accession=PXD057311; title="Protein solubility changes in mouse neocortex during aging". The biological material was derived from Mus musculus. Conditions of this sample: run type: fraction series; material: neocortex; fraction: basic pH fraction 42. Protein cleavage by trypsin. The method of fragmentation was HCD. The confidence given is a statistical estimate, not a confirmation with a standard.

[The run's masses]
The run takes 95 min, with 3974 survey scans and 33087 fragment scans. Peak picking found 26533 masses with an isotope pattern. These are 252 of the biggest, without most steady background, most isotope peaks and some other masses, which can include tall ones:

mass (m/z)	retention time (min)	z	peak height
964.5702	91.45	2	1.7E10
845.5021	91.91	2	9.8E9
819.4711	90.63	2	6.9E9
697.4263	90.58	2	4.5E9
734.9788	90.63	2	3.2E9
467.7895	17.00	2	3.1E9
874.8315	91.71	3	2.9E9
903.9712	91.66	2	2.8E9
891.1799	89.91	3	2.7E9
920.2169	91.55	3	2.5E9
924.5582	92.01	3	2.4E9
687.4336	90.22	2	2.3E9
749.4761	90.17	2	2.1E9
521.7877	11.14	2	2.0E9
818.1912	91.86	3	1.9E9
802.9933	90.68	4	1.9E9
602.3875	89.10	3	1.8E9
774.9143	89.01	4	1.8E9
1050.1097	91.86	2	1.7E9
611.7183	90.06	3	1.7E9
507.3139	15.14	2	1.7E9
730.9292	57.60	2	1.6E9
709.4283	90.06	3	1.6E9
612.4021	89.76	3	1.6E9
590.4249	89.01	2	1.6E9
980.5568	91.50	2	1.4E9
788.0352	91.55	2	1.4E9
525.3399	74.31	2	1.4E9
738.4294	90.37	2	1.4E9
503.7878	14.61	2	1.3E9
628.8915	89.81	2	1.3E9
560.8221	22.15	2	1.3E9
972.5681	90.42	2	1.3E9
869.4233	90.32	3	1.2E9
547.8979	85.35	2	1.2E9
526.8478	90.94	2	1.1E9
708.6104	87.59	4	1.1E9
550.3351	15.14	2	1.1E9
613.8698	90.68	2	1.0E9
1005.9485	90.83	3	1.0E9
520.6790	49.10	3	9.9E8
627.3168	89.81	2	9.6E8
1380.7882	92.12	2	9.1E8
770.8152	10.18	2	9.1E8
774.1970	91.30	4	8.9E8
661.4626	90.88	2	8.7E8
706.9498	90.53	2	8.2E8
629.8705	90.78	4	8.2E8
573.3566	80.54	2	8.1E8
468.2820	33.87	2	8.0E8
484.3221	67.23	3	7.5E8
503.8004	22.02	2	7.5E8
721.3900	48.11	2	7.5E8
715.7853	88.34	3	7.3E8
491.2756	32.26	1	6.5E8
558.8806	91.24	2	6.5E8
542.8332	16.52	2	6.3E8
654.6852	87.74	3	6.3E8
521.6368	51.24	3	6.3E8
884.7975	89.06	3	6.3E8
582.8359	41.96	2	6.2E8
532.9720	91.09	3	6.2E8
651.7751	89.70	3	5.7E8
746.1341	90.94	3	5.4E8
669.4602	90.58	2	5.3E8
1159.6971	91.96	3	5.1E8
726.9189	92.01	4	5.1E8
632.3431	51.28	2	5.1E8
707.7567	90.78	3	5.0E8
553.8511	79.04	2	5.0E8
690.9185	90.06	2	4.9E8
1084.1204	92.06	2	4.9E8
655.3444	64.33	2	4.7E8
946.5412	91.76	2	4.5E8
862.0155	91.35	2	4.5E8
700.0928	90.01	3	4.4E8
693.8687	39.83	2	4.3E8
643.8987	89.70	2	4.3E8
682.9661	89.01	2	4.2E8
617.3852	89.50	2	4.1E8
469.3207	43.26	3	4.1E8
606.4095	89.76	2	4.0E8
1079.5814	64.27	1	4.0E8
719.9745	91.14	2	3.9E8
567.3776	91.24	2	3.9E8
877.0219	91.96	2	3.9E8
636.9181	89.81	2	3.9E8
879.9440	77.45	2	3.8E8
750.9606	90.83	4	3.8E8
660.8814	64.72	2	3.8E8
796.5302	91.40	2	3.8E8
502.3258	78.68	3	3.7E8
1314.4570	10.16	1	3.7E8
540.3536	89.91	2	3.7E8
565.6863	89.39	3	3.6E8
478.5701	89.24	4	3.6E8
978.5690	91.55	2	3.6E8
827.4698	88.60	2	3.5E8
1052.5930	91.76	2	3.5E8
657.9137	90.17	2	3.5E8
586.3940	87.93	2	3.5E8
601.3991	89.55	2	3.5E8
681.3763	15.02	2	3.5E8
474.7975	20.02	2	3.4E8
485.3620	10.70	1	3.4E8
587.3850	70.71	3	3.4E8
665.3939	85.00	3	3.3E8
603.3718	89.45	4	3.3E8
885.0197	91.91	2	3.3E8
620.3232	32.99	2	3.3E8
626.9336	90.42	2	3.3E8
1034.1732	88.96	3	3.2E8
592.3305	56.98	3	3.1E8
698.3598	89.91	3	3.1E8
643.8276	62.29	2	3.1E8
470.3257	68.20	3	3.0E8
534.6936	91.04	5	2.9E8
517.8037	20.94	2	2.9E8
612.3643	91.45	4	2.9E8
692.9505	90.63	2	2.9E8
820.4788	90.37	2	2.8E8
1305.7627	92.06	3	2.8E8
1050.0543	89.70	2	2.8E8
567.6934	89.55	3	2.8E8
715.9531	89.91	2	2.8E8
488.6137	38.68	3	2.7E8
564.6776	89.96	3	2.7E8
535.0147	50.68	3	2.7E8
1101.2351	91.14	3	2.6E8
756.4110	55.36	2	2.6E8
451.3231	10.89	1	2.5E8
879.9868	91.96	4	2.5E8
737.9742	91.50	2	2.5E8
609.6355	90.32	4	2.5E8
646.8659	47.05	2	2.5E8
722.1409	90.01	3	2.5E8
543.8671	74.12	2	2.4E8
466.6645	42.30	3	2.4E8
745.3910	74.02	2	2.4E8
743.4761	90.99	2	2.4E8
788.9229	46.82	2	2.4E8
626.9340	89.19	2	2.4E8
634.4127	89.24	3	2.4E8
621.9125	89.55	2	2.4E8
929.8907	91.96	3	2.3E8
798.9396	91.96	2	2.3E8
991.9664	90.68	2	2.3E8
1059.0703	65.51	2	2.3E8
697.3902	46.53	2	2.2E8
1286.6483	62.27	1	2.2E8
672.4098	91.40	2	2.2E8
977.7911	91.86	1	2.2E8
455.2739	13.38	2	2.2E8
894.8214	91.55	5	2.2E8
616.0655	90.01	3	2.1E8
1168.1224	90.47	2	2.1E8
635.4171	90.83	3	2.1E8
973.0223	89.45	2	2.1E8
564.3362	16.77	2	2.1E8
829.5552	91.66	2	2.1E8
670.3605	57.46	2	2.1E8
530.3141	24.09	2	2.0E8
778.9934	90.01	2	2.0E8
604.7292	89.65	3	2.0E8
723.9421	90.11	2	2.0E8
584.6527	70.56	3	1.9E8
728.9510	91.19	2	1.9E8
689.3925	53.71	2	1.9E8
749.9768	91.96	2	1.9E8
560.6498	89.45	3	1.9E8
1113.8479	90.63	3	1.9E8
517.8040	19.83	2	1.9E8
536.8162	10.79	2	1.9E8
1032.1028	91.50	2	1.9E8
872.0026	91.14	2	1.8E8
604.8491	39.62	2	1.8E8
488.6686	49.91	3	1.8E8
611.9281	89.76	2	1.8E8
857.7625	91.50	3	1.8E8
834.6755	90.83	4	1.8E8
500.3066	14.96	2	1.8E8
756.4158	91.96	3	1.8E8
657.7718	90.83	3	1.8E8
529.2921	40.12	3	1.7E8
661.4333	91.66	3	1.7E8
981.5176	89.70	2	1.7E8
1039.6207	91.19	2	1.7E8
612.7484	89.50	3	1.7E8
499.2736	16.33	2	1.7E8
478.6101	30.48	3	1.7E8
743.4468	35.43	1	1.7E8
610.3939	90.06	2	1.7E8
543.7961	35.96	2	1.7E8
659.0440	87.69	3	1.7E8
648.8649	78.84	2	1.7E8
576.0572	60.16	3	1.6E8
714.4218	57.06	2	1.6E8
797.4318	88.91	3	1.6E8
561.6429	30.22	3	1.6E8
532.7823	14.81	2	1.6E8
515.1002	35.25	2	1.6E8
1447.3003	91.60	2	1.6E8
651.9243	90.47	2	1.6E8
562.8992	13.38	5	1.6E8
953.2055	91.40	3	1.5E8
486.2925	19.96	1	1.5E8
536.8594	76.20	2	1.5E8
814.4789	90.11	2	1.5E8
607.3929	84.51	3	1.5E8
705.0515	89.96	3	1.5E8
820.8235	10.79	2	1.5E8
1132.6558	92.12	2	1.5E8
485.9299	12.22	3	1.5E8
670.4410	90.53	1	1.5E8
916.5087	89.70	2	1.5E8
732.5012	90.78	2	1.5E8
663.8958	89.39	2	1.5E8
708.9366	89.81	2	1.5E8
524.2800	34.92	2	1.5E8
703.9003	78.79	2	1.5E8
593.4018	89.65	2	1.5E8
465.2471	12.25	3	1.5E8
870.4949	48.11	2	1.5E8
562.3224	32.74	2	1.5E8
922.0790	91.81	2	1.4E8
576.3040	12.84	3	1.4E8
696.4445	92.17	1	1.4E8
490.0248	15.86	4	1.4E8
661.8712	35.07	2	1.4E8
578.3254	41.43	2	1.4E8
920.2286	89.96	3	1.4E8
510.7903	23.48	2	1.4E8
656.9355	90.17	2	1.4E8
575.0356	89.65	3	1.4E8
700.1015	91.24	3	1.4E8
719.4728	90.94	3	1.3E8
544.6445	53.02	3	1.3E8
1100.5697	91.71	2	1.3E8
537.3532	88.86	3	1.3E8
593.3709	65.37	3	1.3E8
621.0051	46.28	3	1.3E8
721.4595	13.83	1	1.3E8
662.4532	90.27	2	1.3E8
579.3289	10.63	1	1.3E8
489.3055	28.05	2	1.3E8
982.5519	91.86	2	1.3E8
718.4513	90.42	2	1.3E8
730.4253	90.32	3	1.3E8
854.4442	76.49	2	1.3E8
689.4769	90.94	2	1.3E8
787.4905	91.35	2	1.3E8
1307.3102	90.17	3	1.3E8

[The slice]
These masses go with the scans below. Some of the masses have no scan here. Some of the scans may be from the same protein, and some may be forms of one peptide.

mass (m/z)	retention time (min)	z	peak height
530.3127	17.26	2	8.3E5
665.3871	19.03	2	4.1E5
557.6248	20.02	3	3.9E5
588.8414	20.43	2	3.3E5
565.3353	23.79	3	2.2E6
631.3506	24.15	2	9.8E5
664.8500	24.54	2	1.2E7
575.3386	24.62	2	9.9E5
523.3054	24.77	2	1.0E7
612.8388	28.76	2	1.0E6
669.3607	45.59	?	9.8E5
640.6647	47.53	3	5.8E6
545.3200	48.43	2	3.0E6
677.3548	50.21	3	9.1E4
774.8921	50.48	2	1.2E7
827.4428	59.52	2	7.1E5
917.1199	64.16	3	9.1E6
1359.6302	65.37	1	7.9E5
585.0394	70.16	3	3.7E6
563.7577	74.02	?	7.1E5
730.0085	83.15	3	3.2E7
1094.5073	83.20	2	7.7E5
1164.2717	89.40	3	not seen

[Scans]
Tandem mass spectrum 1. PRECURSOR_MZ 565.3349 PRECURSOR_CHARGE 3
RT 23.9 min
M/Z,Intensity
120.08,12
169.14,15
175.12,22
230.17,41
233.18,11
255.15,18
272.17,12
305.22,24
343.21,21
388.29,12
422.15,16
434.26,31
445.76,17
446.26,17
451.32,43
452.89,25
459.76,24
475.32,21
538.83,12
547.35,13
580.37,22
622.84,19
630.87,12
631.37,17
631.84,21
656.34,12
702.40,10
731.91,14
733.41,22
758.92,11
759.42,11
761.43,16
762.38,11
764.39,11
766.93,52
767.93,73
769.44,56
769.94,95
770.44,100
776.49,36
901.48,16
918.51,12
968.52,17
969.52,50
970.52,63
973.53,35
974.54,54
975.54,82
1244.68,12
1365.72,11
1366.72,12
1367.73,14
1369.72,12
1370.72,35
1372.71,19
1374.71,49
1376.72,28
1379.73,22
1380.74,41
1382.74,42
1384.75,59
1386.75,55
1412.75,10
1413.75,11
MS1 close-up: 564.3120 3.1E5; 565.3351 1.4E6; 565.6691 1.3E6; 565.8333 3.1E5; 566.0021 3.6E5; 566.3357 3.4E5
Marked peaks: {"451.32": "y1", "580.37": "y2", "776.49": "y4", "630.87": "y8 2+", "434.26": "b1", "918.51": "b5", "459.76": "b5 2+", "901.48": "b5-NH3", "305.22": "intact tag", "631.37": "y8 2+ 13C"}
Call: [+304.2071]-EQRAEPVEK[+304.2071] - very likely, 90%
From: Coiled-coil domain-containing protein 124 (Ccdc124, Q9D8X2)

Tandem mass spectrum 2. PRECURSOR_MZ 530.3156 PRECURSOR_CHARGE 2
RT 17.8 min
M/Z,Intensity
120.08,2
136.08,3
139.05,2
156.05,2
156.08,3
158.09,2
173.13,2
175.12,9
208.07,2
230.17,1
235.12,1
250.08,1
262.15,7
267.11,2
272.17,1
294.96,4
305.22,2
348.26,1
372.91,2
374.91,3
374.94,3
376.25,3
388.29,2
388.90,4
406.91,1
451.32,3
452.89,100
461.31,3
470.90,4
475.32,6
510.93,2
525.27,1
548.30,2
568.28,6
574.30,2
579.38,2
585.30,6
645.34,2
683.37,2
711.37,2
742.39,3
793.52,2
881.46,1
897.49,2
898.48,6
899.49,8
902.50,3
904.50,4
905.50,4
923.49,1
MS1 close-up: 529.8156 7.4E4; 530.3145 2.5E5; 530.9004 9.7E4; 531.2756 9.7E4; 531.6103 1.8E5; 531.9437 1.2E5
Marked peaks: {"175.12": "y1", "262.15": "y2", "585.30": "y5", "376.25": "b1", "475.32": "b2", "158.09": "y1-NH3", "568.28": "y5-NH3", "348.26": "a1", "305.22": "intact tag"}
Call: [+304.2071]-AVPPESR - very likely, 95%
From: SURP and G-patch domain-containing protein 2 (Sugp2, Q8CH09)

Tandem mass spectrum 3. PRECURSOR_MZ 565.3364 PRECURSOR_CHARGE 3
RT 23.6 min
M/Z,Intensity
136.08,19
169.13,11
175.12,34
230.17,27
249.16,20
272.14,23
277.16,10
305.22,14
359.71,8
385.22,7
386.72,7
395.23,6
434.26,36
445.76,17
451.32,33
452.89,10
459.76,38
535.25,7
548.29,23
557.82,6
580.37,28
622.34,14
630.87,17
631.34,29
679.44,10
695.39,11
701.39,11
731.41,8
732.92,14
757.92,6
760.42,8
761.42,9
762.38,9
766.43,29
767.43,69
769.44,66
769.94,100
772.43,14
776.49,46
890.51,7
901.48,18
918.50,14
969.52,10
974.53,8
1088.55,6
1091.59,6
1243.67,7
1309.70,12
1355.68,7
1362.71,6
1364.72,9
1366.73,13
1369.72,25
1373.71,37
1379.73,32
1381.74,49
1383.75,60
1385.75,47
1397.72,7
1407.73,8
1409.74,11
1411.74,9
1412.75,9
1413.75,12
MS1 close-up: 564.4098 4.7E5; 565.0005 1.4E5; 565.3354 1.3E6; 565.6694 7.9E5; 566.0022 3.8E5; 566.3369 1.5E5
The same precursor as scan 1 and at about the same time. The peaks in common include that scan's b1, b5, b5 2+, y1, y2, y4 and y8 2+.
Marked peaks: {"451.32": "y1", "580.37": "y2", "679.44": "y3", "776.49": "y4", "630.87": "y8 2+", "434.26": "b1", "359.71": "b3 2+", "395.23": "b4 2+", "918.50": "b5", "459.76": "b5 2+", "557.82": "b7 2+", "1243.67": "b8", "622.34": "b8 2+", "701.39": "b3-NH3", "772.43": "b4-NH3", "386.72": "b4-NH3 2+", "901.48": "b5-NH3", "890.51": "a5", "305.22": "intact tag"}
Call: [+304.2071]-EQRAEPVEK[+304.2071] - near certain, 99%
From: Coiled-coil domain-containing protein 124 (Ccdc124, Q9D8X2)

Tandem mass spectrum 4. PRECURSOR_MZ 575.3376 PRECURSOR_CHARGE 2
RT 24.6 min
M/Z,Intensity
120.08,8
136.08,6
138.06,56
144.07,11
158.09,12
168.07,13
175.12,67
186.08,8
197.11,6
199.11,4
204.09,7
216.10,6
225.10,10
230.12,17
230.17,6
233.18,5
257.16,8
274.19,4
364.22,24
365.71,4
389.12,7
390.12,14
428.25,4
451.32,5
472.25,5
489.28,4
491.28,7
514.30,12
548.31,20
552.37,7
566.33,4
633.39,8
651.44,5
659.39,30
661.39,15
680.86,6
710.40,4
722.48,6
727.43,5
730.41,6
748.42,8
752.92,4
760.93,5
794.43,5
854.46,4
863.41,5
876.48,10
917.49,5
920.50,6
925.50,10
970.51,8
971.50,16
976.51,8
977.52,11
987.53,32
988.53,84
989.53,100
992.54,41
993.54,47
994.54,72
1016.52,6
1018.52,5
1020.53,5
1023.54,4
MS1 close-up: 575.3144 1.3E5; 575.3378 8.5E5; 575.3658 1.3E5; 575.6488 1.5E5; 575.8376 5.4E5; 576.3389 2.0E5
Marked peaks: {"175.12": "y1", "274.19": "y2", "489.28": "y4", "659.39": "y6", "491.28": "b2", "548.31": "b3", "661.39": "b4", "748.42": "b5", "876.48": "b6", "158.09": "y1-NH3", "257.16": "y2-NH3", "472.25": "y4-NH3", "730.41": "b5-H2O", "633.39": "a4", "566.33": "parent-H2O 2+", "428.25": "internal ISQV"}
Call: [+304.2071]-GEGISQVR - near certain, 99%
From: Thyroid transcription factor 1-associated protein 26 (Ccdc59, Q8R2N0)

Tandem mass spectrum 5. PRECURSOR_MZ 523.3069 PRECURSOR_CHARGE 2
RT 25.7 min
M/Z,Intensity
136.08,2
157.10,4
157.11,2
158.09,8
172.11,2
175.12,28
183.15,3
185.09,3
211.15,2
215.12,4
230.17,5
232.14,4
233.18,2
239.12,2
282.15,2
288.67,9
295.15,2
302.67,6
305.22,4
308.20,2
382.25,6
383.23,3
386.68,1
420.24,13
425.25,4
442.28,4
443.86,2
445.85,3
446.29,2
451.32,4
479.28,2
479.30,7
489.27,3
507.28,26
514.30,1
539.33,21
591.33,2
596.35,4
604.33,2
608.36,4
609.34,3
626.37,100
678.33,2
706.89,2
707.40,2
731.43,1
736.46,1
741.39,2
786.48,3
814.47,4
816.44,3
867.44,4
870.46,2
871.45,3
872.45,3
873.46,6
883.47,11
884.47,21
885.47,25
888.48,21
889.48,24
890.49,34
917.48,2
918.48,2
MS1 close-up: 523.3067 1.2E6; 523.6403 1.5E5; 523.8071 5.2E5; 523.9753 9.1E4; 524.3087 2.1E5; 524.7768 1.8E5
Marked peaks: {"175.12": "y1", "232.14": "y2", "442.28": "y4", "539.33": "y5", "626.37": "y6", "420.24": "b1", "507.28": "b2", "604.33": "b3", "814.47": "b5", "157.11": "y1-H2O", "158.09": "y1-NH3", "215.12": "y2-NH3", "425.25": "y4-NH3", "608.36": "y6-H2O", "609.34": "y6-NH3", "489.27": "b2-H2O", "479.28": "a2", "786.48": "a5", "514.30": "parent-H2O 2+", "157.10": "internal SP-CO", "183.15": "internal PL-CO", "185.09": "internal SP", "211.15": "internal PL", "282.15": "internal SPP", "308.20": "internal PPL", "305.22": "intact tag"}
Call: [+304.2071]-DSPPLGR - near certain, 98%
From: Transmembrane protein 178A (Tmem178a, Q9CZ16)

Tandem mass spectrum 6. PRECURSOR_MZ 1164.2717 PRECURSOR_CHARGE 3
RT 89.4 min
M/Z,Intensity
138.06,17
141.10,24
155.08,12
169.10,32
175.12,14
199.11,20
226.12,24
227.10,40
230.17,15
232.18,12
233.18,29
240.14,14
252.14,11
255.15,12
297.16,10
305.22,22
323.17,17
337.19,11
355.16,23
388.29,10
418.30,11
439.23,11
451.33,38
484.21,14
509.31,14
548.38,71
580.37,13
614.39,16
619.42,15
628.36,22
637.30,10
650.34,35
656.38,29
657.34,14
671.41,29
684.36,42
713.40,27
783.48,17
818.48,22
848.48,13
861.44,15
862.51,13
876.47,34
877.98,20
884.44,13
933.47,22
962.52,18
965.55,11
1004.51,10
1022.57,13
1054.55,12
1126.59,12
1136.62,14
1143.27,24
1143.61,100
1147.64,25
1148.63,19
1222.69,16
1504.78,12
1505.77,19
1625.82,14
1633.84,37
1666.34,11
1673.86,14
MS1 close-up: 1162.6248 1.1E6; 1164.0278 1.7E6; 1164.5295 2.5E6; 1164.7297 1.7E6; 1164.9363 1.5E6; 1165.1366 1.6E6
Marked peaks: {"175.12": "y1", "684.36": "y6", "884.44": "y8", "1054.55": "y10", "418.30": "b1", "877.98": "b14 2+", "255.15": "y2-NH3", "439.23": "y4-NH3", "1504.78": "y15-CH4SO", "305.22": "intact tag", "1505.77": "y15-CH4SO 13C"}
Call: [+304.2071]-LGAEEERPGTPELAPAPM[+15.9949]QAAAVAEPMPSPR - toss-up, 60%
From: SH3 and multiple ankyrin repeat domains protein 3 (Shank3, Q4ACU6), if the peptide is right

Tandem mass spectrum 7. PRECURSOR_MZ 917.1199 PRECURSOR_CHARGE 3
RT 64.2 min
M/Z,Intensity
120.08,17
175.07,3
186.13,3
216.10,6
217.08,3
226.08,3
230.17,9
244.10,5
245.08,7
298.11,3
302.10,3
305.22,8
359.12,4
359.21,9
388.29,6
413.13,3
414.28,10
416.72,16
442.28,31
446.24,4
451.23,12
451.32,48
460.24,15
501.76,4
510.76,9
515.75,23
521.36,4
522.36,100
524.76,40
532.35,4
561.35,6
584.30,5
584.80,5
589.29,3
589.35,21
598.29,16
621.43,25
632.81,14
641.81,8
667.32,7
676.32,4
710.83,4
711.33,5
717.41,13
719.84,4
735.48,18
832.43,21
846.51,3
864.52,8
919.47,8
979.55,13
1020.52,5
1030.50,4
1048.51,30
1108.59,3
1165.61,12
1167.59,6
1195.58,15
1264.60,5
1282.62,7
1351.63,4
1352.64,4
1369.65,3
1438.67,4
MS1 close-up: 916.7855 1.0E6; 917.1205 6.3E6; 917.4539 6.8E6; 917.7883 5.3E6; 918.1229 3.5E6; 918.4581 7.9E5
Marked peaks: {"451.32": "y1", "522.36": "y2", "621.43": "y3", "735.48": "y4", "864.52": "y5", "979.55": "y6", "1108.59": "y7", "1165.61": "y8", "442.28": "b1", "589.35": "b2", "717.41": "b3", "359.21": "b3 2+", "832.43": "b4", "416.72": "b4 2+", "919.47": "b5", "460.24": "b5 2+", "1048.51": "b6", "524.76": "b6 2+", "1195.58": "b7", "598.29": "b7 2+", "1282.62": "b8", "641.81": "b8 2+", "1369.65": "b9", "846.51": "y5-H2O", "451.23": "b5-H2O 2+", "1030.50": "b6-H2O", "515.75": "b6-H2O 2+", "589.29": "b7-H2O 2+", "1264.60": "b8-H2O", "632.81": "b8-H2O 2+", "1351.63": "b9-H2O", "676.32": "b9-H2O 2+", "1438.67": "b10-H2O", "719.84": "b10-H2O 2+", "414.28": "a1", "561.35": "a2", "1020.52": "a6", "1167.59": "a7", "175.07": "internal SS", "216.10": "internal SQ", "217.08": "internal SE", "244.10": "internal QD", "245.08": "internal ED", "302.10": "internal GED", "359.12": "internal DEN", "120.08": "imm(F)", "305.22": "intact tag", "1352.64": "b9-H2O 13C"}
Call: [+304.2071]-HFQDSEFSSSQGEDENVAK[+304.2071] - near certain, 99%
From: Soluble lamin-associated protein of 75 kDa (Fam169a, Q5XG69)

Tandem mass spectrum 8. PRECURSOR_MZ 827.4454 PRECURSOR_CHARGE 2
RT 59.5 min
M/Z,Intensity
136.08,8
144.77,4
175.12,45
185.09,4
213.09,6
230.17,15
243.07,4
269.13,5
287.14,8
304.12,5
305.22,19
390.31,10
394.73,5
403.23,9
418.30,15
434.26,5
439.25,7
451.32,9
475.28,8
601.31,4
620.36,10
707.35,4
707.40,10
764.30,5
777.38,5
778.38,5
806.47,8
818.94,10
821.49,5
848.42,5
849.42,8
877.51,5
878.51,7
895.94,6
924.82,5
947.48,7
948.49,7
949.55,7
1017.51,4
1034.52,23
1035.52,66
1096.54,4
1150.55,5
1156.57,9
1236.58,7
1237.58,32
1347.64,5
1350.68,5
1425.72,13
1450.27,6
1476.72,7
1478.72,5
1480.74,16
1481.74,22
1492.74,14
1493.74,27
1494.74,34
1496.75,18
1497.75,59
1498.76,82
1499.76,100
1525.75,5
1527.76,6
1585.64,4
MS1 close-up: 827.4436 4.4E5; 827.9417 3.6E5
Marked peaks: {"175.12": "y1", "403.23": "y3", "777.38": "y7", "848.42": "y8", "947.48": "y9", "1034.52": "y10", "1236.58": "y12", "418.30": "b1", "620.36": "b3", "707.40": "b4", "806.47": "b5", "877.51": "b6", "287.14": "y2-NH3", "390.31": "a1", "305.22": "intact tag", "948.49": "y9 13C"}
Call: [+304.2071]-LSDSVAASSEVER - near certain, 99%
From: Thyroid hormone receptor interactor 11 (Trip11, B2RY51)

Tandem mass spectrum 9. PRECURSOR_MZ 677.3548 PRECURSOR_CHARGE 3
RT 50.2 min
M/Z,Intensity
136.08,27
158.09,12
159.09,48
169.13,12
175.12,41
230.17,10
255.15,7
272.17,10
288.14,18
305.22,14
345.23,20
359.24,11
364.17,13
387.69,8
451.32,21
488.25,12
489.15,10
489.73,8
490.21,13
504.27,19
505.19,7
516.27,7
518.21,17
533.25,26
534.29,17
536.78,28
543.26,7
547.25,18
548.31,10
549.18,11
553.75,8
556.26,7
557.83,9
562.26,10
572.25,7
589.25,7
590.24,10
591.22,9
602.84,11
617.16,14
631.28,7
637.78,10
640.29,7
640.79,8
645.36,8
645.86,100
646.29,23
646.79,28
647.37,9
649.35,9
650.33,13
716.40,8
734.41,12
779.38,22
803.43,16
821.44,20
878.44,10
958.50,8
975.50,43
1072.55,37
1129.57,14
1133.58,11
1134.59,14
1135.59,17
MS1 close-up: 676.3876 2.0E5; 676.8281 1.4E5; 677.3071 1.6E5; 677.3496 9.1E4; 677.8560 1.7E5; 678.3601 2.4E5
Marked peaks: {"175.12": "y1", "272.17": "y2", "650.33": "y6", "779.38": "y7", "878.44": "y8", "975.50": "y9", "488.25": "y9 2+", "1072.55": "y10", "536.78": "y10 2+", "534.29": "b2", "647.37": "b3", "734.41": "b4", "821.44": "b5", "958.50": "b6", "158.09": "y1-NH3", "255.15": "y2-NH3", "716.40": "b4-H2O", "803.43": "b5-H2O", "1135.59": "b8-NH3", "136.08": "imm(Y)", "305.22": "intact tag"}
Call: [+304.2071]-NDISSHPPVEGSYAPR - near certain, 99%
From: Staphylococcal nuclease domain-containing protein 1 (Snd1, Q78PY7)

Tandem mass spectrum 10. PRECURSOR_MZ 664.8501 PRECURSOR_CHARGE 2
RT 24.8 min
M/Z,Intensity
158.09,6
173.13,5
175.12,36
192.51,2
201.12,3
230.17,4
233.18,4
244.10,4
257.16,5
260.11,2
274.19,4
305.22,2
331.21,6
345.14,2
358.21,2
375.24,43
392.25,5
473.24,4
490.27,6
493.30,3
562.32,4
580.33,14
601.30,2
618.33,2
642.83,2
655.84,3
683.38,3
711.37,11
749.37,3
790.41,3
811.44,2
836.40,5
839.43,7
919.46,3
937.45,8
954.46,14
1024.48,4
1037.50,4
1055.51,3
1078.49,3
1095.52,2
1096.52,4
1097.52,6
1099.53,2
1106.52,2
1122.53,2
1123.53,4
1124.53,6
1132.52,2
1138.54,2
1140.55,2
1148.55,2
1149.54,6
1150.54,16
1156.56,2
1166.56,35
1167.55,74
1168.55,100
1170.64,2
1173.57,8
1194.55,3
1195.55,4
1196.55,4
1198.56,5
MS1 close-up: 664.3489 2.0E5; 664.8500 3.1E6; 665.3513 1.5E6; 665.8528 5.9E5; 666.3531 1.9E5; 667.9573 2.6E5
Marked peaks: {"175.12": "y1", "274.19": "y2", "375.24": "y3", "490.27": "y4", "618.33": "y5", "749.37": "y6", "836.40": "y7", "937.45": "y8", "392.25": "b1", "493.30": "b2", "580.33": "b3", "711.37": "b4", "839.43": "b5", "954.46": "b6", "1055.51": "b7", "158.09": "y1-NH3", "257.16": "y2-NH3", "358.21": "y3-NH3", "473.24": "y4-NH3", "601.30": "y5-NH3", "562.32": "b3-H2O", "1037.50": "b7-H2O", "683.38": "a4", "811.44": "a5", "655.84": "parent-H2O 2+", "345.14": "internal QDT", "305.22": "intact tag"}
Call: [+304.2071]-STSMQDTVR - near certain, 99%
From: SH3 and multiple ankyrin repeat domains protein 3 (Shank3, Q4ACU6)

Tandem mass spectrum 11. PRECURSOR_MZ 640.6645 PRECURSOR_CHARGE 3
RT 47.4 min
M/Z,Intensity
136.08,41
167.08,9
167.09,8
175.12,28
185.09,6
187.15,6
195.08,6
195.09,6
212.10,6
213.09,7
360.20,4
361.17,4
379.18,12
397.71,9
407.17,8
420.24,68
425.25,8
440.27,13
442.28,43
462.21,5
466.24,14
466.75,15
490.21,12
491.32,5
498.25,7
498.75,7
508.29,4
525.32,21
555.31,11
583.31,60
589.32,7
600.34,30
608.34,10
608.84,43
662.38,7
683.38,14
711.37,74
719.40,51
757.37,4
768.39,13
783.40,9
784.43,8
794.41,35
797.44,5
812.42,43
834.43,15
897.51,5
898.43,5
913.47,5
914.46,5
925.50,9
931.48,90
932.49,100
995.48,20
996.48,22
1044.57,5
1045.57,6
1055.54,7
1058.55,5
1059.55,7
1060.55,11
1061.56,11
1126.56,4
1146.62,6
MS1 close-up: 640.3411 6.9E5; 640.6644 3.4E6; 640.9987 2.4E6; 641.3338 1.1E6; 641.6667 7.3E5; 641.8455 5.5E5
Marked peaks: {"175.12": "y1", "442.28": "y4", "589.32": "y5", "783.40": "y7", "898.43": "y8", "995.48": "y9", "498.25": "y9 2+", "420.24": "b1", "583.31": "b2", "711.37": "b3", "812.42": "b4", "925.50": "b5", "425.25": "y4-NH3", "525.32": "y5-CH4SO", "662.38": "y6-CH4SO", "719.40": "y7-CH4SO", "834.43": "y8-CH4SO", "931.48": "y9-CH4SO", "466.24": "y9-CH4SO 2+", "1044.57": "y10-CH4SO", "794.41": "b4-H2O", "555.31": "a2", "683.38": "a3", "897.51": "a5", "167.09": "internal GH-CO", "185.09": "internal PD-CO", "195.09": "internal GH", "213.09": "internal PD", "407.17": "internal PDGH", "136.08": "imm(Y)", "466.75": "y9-CH4SO 2+ 13C", "498.75": "y9 2+ 13C", "932.49": "y9-CH4SO 13C", "996.48": "y9 13C", "1045.57": "y10-CH4SO 13C"}
Call: [+304.2071]-DYQTLPDGHM[+15.9949]PAVR - near certain, 99%
From: Actin-binding LIM protein 1 (Ablim1, Q8K4G5)

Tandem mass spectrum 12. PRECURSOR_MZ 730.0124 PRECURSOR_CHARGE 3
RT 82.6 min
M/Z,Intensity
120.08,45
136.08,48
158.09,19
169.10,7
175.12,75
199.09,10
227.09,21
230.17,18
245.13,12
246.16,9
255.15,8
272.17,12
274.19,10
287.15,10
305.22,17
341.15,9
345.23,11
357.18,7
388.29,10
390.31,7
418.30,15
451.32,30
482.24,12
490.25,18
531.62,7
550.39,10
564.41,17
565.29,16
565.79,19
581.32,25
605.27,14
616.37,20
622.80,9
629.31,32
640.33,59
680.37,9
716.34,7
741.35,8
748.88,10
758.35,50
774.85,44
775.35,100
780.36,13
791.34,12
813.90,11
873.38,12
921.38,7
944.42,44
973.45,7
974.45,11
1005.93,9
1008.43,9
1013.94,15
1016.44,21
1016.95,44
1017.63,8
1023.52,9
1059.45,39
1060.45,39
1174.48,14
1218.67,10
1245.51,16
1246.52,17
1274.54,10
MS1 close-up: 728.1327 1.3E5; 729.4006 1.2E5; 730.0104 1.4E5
Marked peaks: {"175.12": "y1", "482.24": "y4", "629.31": "y5", "758.35": "y6", "873.38": "y7", "944.42": "y8", "1059.45": "y9", "1174.48": "y10", "1245.51": "y11", "774.85": "y13 2+", "640.33": "b3", "565.29": "b7 2+", "622.80": "b8 2+", "780.36": "b11 2+", "158.09": "y1-NH3", "245.13": "y2-NH3", "490.25": "internal DFRA", "120.08": "imm(F)", "136.08": "imm(Y)", "305.22": "intact tag", "565.79": "b7 2+ 13C", "1060.45": "y9 13C", "1246.52": "y11 13C"}
Call: [+304.2071]-YGDFRADDADEFGYSR - very likely, 90%
From: Staphylococcal nuclease domain-containing protein 1 (Snd1, Q78PY7)

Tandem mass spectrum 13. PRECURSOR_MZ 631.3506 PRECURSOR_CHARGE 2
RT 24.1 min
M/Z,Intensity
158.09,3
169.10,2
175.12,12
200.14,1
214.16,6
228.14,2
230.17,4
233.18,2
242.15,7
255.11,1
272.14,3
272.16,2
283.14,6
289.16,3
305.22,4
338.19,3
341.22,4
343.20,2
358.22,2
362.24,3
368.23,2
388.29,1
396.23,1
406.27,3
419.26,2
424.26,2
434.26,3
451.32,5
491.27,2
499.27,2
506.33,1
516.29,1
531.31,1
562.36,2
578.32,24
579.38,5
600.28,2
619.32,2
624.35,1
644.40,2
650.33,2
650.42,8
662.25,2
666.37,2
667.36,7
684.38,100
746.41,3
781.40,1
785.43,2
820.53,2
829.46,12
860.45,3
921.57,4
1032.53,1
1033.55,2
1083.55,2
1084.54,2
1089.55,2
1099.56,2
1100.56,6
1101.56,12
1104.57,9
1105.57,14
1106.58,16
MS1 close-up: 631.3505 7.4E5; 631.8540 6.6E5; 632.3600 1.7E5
Marked peaks: {"175.12": "y1", "289.16": "y2", "516.29": "y4", "684.38": "y6", "406.27": "b1", "578.32": "b3", "746.41": "b5", "860.45": "b6", "158.09": "y1-NH3", "272.14": "y2-NH3", "499.27": "y4-NH3", "667.36": "y6-NH3", "781.40": "y7-H2O", "169.10": "internal PA", "200.14": "internal NL-CO", "228.14": "internal NL", "283.14": "internal PAN", "396.23": "internal PANL", "305.22": "intact tag"}
Call: [+304.2071]-TGDPANLNR - near certain, 99%
From: Roquin-1 (Rc3h1, Q4VGL6) (or a close relative)

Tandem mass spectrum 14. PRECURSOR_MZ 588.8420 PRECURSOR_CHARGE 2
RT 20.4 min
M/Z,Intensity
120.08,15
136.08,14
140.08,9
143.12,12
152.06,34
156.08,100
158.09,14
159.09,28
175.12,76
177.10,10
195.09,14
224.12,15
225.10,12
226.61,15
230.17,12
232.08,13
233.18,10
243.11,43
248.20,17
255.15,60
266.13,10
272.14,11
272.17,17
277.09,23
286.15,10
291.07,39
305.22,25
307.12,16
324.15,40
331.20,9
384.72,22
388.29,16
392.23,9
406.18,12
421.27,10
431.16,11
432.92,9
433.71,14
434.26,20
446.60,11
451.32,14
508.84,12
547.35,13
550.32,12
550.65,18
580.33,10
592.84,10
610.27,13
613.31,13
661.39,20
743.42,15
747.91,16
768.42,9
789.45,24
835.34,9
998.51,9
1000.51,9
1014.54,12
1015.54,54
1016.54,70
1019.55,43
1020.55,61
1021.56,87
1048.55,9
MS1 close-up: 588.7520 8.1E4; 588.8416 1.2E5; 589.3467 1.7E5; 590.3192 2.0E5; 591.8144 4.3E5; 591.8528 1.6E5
Marked peaks: {"175.12": "y1", "743.42": "y6", "434.26": "b1", "547.35": "b2", "661.39": "b3", "789.45": "b4", "158.09": "y1-NH3", "272.14": "y2-NH3", "613.31": "y5-NH3", "580.33": "parent-NH3 2+", "305.22": "intact tag"}
Call: [+304.2071]-EINQVNR - toss-up, 55%
From: Glycoprotein-N-acetylgalactosamine 3-beta-galactosyltransferase 1 (C1galt1, Q9JJ06), if the peptide is right

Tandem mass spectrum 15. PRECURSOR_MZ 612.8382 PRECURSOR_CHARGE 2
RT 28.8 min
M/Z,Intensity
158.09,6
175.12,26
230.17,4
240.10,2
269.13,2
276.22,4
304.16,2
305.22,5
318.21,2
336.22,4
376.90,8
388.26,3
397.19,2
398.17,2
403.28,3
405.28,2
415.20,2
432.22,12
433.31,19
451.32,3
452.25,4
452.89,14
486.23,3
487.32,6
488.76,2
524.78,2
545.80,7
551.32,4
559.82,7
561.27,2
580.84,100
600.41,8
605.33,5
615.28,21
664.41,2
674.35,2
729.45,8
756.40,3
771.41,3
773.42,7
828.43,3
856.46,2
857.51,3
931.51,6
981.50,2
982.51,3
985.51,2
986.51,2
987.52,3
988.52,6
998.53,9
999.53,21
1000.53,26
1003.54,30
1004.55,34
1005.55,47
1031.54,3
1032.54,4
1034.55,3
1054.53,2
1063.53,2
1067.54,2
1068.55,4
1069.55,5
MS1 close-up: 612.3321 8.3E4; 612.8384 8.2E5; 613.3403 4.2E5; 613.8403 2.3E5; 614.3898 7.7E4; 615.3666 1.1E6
Marked peaks: {"175.12": "y1", "304.16": "y2", "432.22": "y3", "561.27": "y4", "674.35": "y5", "773.42": "y6", "452.25": "b1", "551.32": "b2", "664.41": "b3", "158.09": "y1-NH3", "415.20": "y3-NH3", "756.40": "y6-NH3", "487.32": "b2-CH4SO", "600.41": "b3-CH4SO", "729.45": "b4-CH4SO", "857.51": "b5-CH4SO", "1032.54": "b6-H2O", "580.84": "parent-CH4SO 2+", "305.22": "intact tag"}
Call: [+304.2071]-M[+15.9949]VLEQER - very likely, 90%
From: Kinesin-1 heavy chain (Kif5b, Q61768)

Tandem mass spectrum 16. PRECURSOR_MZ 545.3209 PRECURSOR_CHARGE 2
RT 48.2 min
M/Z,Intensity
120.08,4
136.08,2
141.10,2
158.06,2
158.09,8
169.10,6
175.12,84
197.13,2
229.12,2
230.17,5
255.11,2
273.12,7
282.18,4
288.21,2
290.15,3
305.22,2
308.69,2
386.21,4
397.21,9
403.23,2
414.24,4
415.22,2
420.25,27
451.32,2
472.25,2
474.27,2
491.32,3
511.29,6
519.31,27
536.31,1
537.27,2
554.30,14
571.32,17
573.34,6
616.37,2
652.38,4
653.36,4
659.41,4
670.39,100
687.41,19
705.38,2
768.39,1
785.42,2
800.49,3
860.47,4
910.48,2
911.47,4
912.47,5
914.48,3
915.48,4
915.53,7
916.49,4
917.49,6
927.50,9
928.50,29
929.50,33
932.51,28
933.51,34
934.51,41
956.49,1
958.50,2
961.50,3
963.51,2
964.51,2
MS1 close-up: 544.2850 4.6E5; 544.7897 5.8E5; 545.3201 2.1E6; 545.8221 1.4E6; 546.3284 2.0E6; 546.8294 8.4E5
Marked peaks: {"175.12": "y1", "290.15": "y2", "403.23": "y3", "474.27": "y4", "571.32": "y5", "670.39": "y6", "420.25": "b1", "519.31": "b2", "616.37": "b3", "687.41": "b4", "800.49": "b5", "158.09": "y1-NH3", "273.12": "y2-NH3", "386.21": "y3-NH3", "554.30": "y5-NH3", "652.38": "y6-H2O", "653.36": "y6-NH3", "491.32": "a2", "659.41": "a4", "536.31": "parent-H2O 2+", "141.10": "internal PA-CO", "169.10": "internal PA", "197.13": "internal VP", "229.12": "internal LD", "282.18": "internal PAL", "397.21": "internal PALD", "305.22": "intact tag"}
Call: [+304.2071]-DVPALDR - near certain, 99%
From: Vacuolar protein sorting-associated protein 52 homolog (Vps52, Q8C754)

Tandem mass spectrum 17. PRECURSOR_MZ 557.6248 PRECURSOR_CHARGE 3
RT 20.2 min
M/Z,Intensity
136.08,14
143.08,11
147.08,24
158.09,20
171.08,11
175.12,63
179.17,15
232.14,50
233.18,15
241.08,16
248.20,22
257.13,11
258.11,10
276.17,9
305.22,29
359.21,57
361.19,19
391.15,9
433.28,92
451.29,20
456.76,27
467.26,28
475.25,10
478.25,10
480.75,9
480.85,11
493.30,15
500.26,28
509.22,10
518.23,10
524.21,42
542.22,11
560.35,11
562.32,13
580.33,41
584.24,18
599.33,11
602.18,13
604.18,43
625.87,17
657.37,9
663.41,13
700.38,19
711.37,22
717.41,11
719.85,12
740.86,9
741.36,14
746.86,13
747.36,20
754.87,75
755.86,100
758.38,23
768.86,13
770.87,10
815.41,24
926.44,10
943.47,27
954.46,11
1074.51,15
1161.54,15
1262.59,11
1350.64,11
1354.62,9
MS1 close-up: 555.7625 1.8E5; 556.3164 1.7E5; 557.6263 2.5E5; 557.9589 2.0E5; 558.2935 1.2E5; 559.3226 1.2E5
Compared with scan 10, the neutral mass is about 342.17 Da heavier. Recurring here: that scan's b2, b3, b4, b6 and y1. Moved by the same mass: scan 10's y3 to 717.41 (y6 here).
Marked peaks: {"175.12": "y1", "232.14": "y2", "361.19": "y3", "717.41": "y6", "359.21": "y6 2+", "480.75": "y8 2+", "493.30": "b2", "580.33": "b3", "711.37": "b4", "954.46": "b6", "158.09": "y1-NH3", "500.26": "y4-NH3", "599.33": "y5-NH3", "700.38": "y6-NH3", "815.41": "y7-NH3", "943.47": "y8-NH3", "1074.51": "y9-NH3", "1161.54": "y10-NH3", "1262.59": "y11-NH3", "562.32": "b3-H2O", "305.22": "intact tag"}
Call: [+304.2071]-STSMQDTVREGR - near certain, 99%
From: SH3 and multiple ankyrin repeat domains protein 3 (Shank3, Q4ACU6)

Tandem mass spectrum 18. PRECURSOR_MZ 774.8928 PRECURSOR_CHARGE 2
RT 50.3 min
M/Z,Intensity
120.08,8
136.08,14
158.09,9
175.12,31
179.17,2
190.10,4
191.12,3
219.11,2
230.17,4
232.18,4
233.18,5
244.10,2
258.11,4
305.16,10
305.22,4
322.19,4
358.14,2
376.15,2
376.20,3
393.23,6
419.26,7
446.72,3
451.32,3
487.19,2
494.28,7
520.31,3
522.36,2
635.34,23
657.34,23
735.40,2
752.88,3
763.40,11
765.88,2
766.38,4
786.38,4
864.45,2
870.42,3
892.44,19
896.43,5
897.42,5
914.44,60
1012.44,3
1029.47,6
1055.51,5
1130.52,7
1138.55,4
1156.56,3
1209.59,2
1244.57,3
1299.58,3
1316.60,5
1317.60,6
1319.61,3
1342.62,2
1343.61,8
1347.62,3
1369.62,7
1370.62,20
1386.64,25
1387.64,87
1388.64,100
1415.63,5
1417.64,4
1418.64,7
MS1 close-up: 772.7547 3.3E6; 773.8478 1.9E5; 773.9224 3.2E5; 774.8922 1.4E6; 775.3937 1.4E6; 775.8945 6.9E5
Marked peaks: {"175.12": "y1", "322.19": "y2", "393.23": "y3", "494.28": "y4", "657.34": "y5", "786.38": "y6", "914.44": "y7", "1029.47": "y8", "1130.52": "y9", "419.26": "b1", "520.31": "b2", "635.34": "b3", "763.40": "b4", "892.44": "b5", "1055.51": "b6", "1156.56": "b7", "158.09": "y1-NH3", "305.16": "y2-NH3", "376.20": "y3-NH3", "896.43": "y7-H2O", "897.42": "y7-NH3", "1012.44": "y8-NH3", "1138.55": "b7-H2O", "1209.59": "b8-H2O", "735.40": "a4", "864.45": "a5", "765.88": "parent-H2O 2+", "766.38": "parent-NH3 2+", "191.12": "internal AF-CO", "219.11": "internal AF", "244.10": "internal DQ", "258.11": "internal QE", "120.08": "imm(F)", "136.08": "imm(Y)", "305.22": "intact tag"}
Call: [+304.2071]-NTDQEYTAFR - near certain, 99%
From: Glutamate receptor 4 (Gria4, Q9Z2W8)

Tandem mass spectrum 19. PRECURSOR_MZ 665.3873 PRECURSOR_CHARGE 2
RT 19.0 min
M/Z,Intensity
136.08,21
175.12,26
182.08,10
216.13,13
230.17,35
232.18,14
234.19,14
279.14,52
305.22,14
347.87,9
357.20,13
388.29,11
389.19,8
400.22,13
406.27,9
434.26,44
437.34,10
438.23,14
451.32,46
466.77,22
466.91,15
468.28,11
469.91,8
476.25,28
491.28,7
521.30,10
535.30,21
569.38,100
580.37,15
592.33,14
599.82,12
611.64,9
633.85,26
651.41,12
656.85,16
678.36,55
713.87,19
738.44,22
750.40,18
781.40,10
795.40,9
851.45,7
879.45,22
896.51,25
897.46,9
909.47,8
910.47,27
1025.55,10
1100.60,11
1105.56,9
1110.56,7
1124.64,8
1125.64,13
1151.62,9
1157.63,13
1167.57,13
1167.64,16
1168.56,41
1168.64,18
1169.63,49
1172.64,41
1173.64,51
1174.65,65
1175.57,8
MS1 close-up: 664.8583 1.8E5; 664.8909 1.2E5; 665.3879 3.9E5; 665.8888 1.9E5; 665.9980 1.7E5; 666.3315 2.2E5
Marked peaks: {"451.32": "y1", "580.37": "y2", "651.41": "y3", "738.44": "y4", "896.51": "y6", "434.26": "b1", "491.28": "b2", "592.33": "b3", "750.40": "b5", "879.45": "b6", "406.27": "a1", "851.45": "a6", "305.22": "intact tag"}
Call: [+304.2071]-EGTSAEK[+304.2071] - near certain, 99%
From: A-kinase anchor protein 6 (Akap6, Q2VEB4)

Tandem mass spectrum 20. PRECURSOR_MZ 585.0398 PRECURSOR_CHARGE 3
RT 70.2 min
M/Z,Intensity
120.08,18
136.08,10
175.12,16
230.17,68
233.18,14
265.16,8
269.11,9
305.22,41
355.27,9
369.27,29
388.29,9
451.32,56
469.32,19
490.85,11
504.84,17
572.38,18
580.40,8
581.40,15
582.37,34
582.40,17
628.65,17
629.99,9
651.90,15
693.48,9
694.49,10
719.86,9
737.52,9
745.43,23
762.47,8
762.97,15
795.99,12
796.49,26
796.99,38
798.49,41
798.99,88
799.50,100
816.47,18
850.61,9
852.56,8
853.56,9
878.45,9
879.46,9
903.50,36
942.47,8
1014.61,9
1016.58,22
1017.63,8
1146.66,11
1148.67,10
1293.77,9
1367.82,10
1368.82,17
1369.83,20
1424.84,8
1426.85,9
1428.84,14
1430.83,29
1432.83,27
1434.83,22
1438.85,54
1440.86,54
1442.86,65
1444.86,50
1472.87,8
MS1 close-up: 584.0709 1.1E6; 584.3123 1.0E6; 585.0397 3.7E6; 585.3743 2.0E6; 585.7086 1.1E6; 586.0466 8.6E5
Marked peaks: {"451.32": "y1", "582.37": "y2", "745.43": "y3", "816.47": "y4", "903.50": "y5", "1016.58": "y6", "737.52": "b1", "369.27": "b1 2+", "850.61": "b2", "469.32": "b3 2+", "504.84": "b4 2+", "651.90": "b6 2+", "136.08": "imm(Y)", "305.22": "intact tag"}
Call: [+304.2071]-K[+304.2071]ISAYMK[+304.2071] - near certain, 99%
From: Glutathione S-transferase Mu 1 (Gstm1, P10649) (or a close relative)

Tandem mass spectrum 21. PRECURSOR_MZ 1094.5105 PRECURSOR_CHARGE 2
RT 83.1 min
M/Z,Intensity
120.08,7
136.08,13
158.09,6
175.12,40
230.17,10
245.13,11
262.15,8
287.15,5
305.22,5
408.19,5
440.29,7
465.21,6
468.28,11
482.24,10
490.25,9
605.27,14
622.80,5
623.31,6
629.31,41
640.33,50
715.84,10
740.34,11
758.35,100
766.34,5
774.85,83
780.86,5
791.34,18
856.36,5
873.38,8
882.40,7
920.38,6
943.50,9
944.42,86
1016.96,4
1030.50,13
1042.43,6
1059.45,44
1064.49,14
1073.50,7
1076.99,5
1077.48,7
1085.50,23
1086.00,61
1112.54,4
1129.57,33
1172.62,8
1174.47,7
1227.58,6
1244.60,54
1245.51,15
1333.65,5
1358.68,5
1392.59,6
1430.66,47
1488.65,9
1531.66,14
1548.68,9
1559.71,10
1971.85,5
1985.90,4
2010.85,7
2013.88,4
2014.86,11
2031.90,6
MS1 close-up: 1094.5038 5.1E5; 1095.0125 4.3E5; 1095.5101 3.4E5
The same neutral mass as scan 12, in a different charge state and at about the same time. The peaks in common include that scan's y5, y6, y7, y8, y9, y10, y11 and y13 2+.
Marked peaks: {"175.12": "y1", "262.15": "y2", "482.24": "y4", "629.31": "y5", "758.35": "y6", "873.38": "y7", "944.42": "y8", "1059.45": "y9", "1174.47": "y10", "1245.51": "y11", "1548.68": "y13", "774.85": "y13 2+", "468.28": "b1", "640.33": "b3", "943.50": "b5", "1129.57": "b7", "1244.60": "b8", "622.80": "b8 2+", "1430.66": "b10", "715.84": "b10 2+", "1559.71": "b11", "882.40": "b13 2+", "158.09": "y1-NH3", "245.13": "y2-NH3", "408.19": "y3-NH3", "465.21": "y4-NH3", "740.34": "y6-H2O", "856.36": "y7-NH3", "1042.43": "y9-NH3", "1531.66": "y13-NH3", "766.34": "y13-NH3 2+", "1112.54": "b7-NH3", "1227.58": "b8-NH3", "440.29": "a1", "1085.50": "parent-H2O 2+", "1086.00": "parent-NH3 2+", "490.25": "internal DFRA", "120.08": "imm(F)", "136.08": "imm(Y)", "305.22": "intact tag", "623.31": "b8 2+ 13C"}
Call: [+304.2071]-YGDFRADDADEFGYSR - near certain, 99%
From: Staphylococcal nuclease domain-containing protein 1 (Snd1, Q78PY7)

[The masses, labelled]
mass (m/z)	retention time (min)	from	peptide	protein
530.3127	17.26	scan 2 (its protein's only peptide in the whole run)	[+304.2071]-AVPPESR	Sugp2 (rests on one peptide)
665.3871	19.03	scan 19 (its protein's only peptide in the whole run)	[+304.2071]-EGTSAEK[+304.2071]	Akap6 (rests on one peptide)
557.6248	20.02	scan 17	[+304.2071]-STSMQDTVREGR	Shank3
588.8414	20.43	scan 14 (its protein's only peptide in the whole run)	[+304.2071]-EINQVNR (uncertain)	C1galt1, if the peptide is right (rests on one peptide)
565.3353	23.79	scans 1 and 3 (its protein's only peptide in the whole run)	[+304.2071]-EQRAEPVEK[+304.2071]	Ccdc124 (rests on one peptide)
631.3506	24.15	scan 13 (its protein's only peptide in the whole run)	[+304.2071]-TGDPANLNR	Rc3h1 (or a close relative) (rests on one peptide)
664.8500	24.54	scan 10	[+304.2071]-STSMQDTVR	Shank3
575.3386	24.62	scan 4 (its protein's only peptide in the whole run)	[+304.2071]-GEGISQVR	Ccdc59 (rests on one peptide)
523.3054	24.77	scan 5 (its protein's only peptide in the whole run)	[+304.2071]-DSPPLGR	Tmem178a (rests on one peptide)
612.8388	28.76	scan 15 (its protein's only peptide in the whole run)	[+304.2071]-M[+15.9949]VLEQER	Kif5b (rests on one peptide)
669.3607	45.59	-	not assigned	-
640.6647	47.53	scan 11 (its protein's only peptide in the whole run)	[+304.2071]-DYQTLPDGHM[+15.9949]PAVR	Ablim1 (rests on one peptide)
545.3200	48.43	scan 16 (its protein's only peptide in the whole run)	[+304.2071]-DVPALDR	Vps52 (rests on one peptide)
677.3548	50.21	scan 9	[+304.2071]-NDISSHPPVEGSYAPR	Snd1
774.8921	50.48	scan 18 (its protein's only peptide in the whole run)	[+304.2071]-NTDQEYTAFR	Gria4 (rests on one peptide)
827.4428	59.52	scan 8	[+304.2071]-LSDSVAASSEVER	Trip11
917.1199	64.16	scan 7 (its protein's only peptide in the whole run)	[+304.2071]-HFQDSEFSSSQGEDENVAK[+304.2071]	Fam169a (rests on one peptide)
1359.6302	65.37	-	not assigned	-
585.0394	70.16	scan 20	[+304.2071]-K[+304.2071]ISAYMK[+304.2071]	Gstm1 (or a close relative)
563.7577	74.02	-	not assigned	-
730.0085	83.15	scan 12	[+304.2071]-YGDFRADDADEFGYSR	Snd1
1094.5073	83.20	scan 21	[+304.2071]-YGDFRADDADEFGYSR	Snd1
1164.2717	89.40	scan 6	[+304.2071]-LGAEEERPGTPELAPAPM[+15.9949]QAAAVAEPMPSPR (uncertain)	Shank3, if the peptide is right

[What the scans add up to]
- Scans 9, 12 and 21: 2 peptides of Staphylococcal nuclease domain-containing protein 1 (Snd1, Q78PY7). These scans cover residues 716-731 and 895-910 of its 910 residues.
- Scans 10 and 17: 2 peptides of SH3 and multiple ankyrin repeat domains protein 3 (Shank3, Q4ACU6). These scans cover residues 799-810 of its 1730 residues. Scan 6 may belong here too.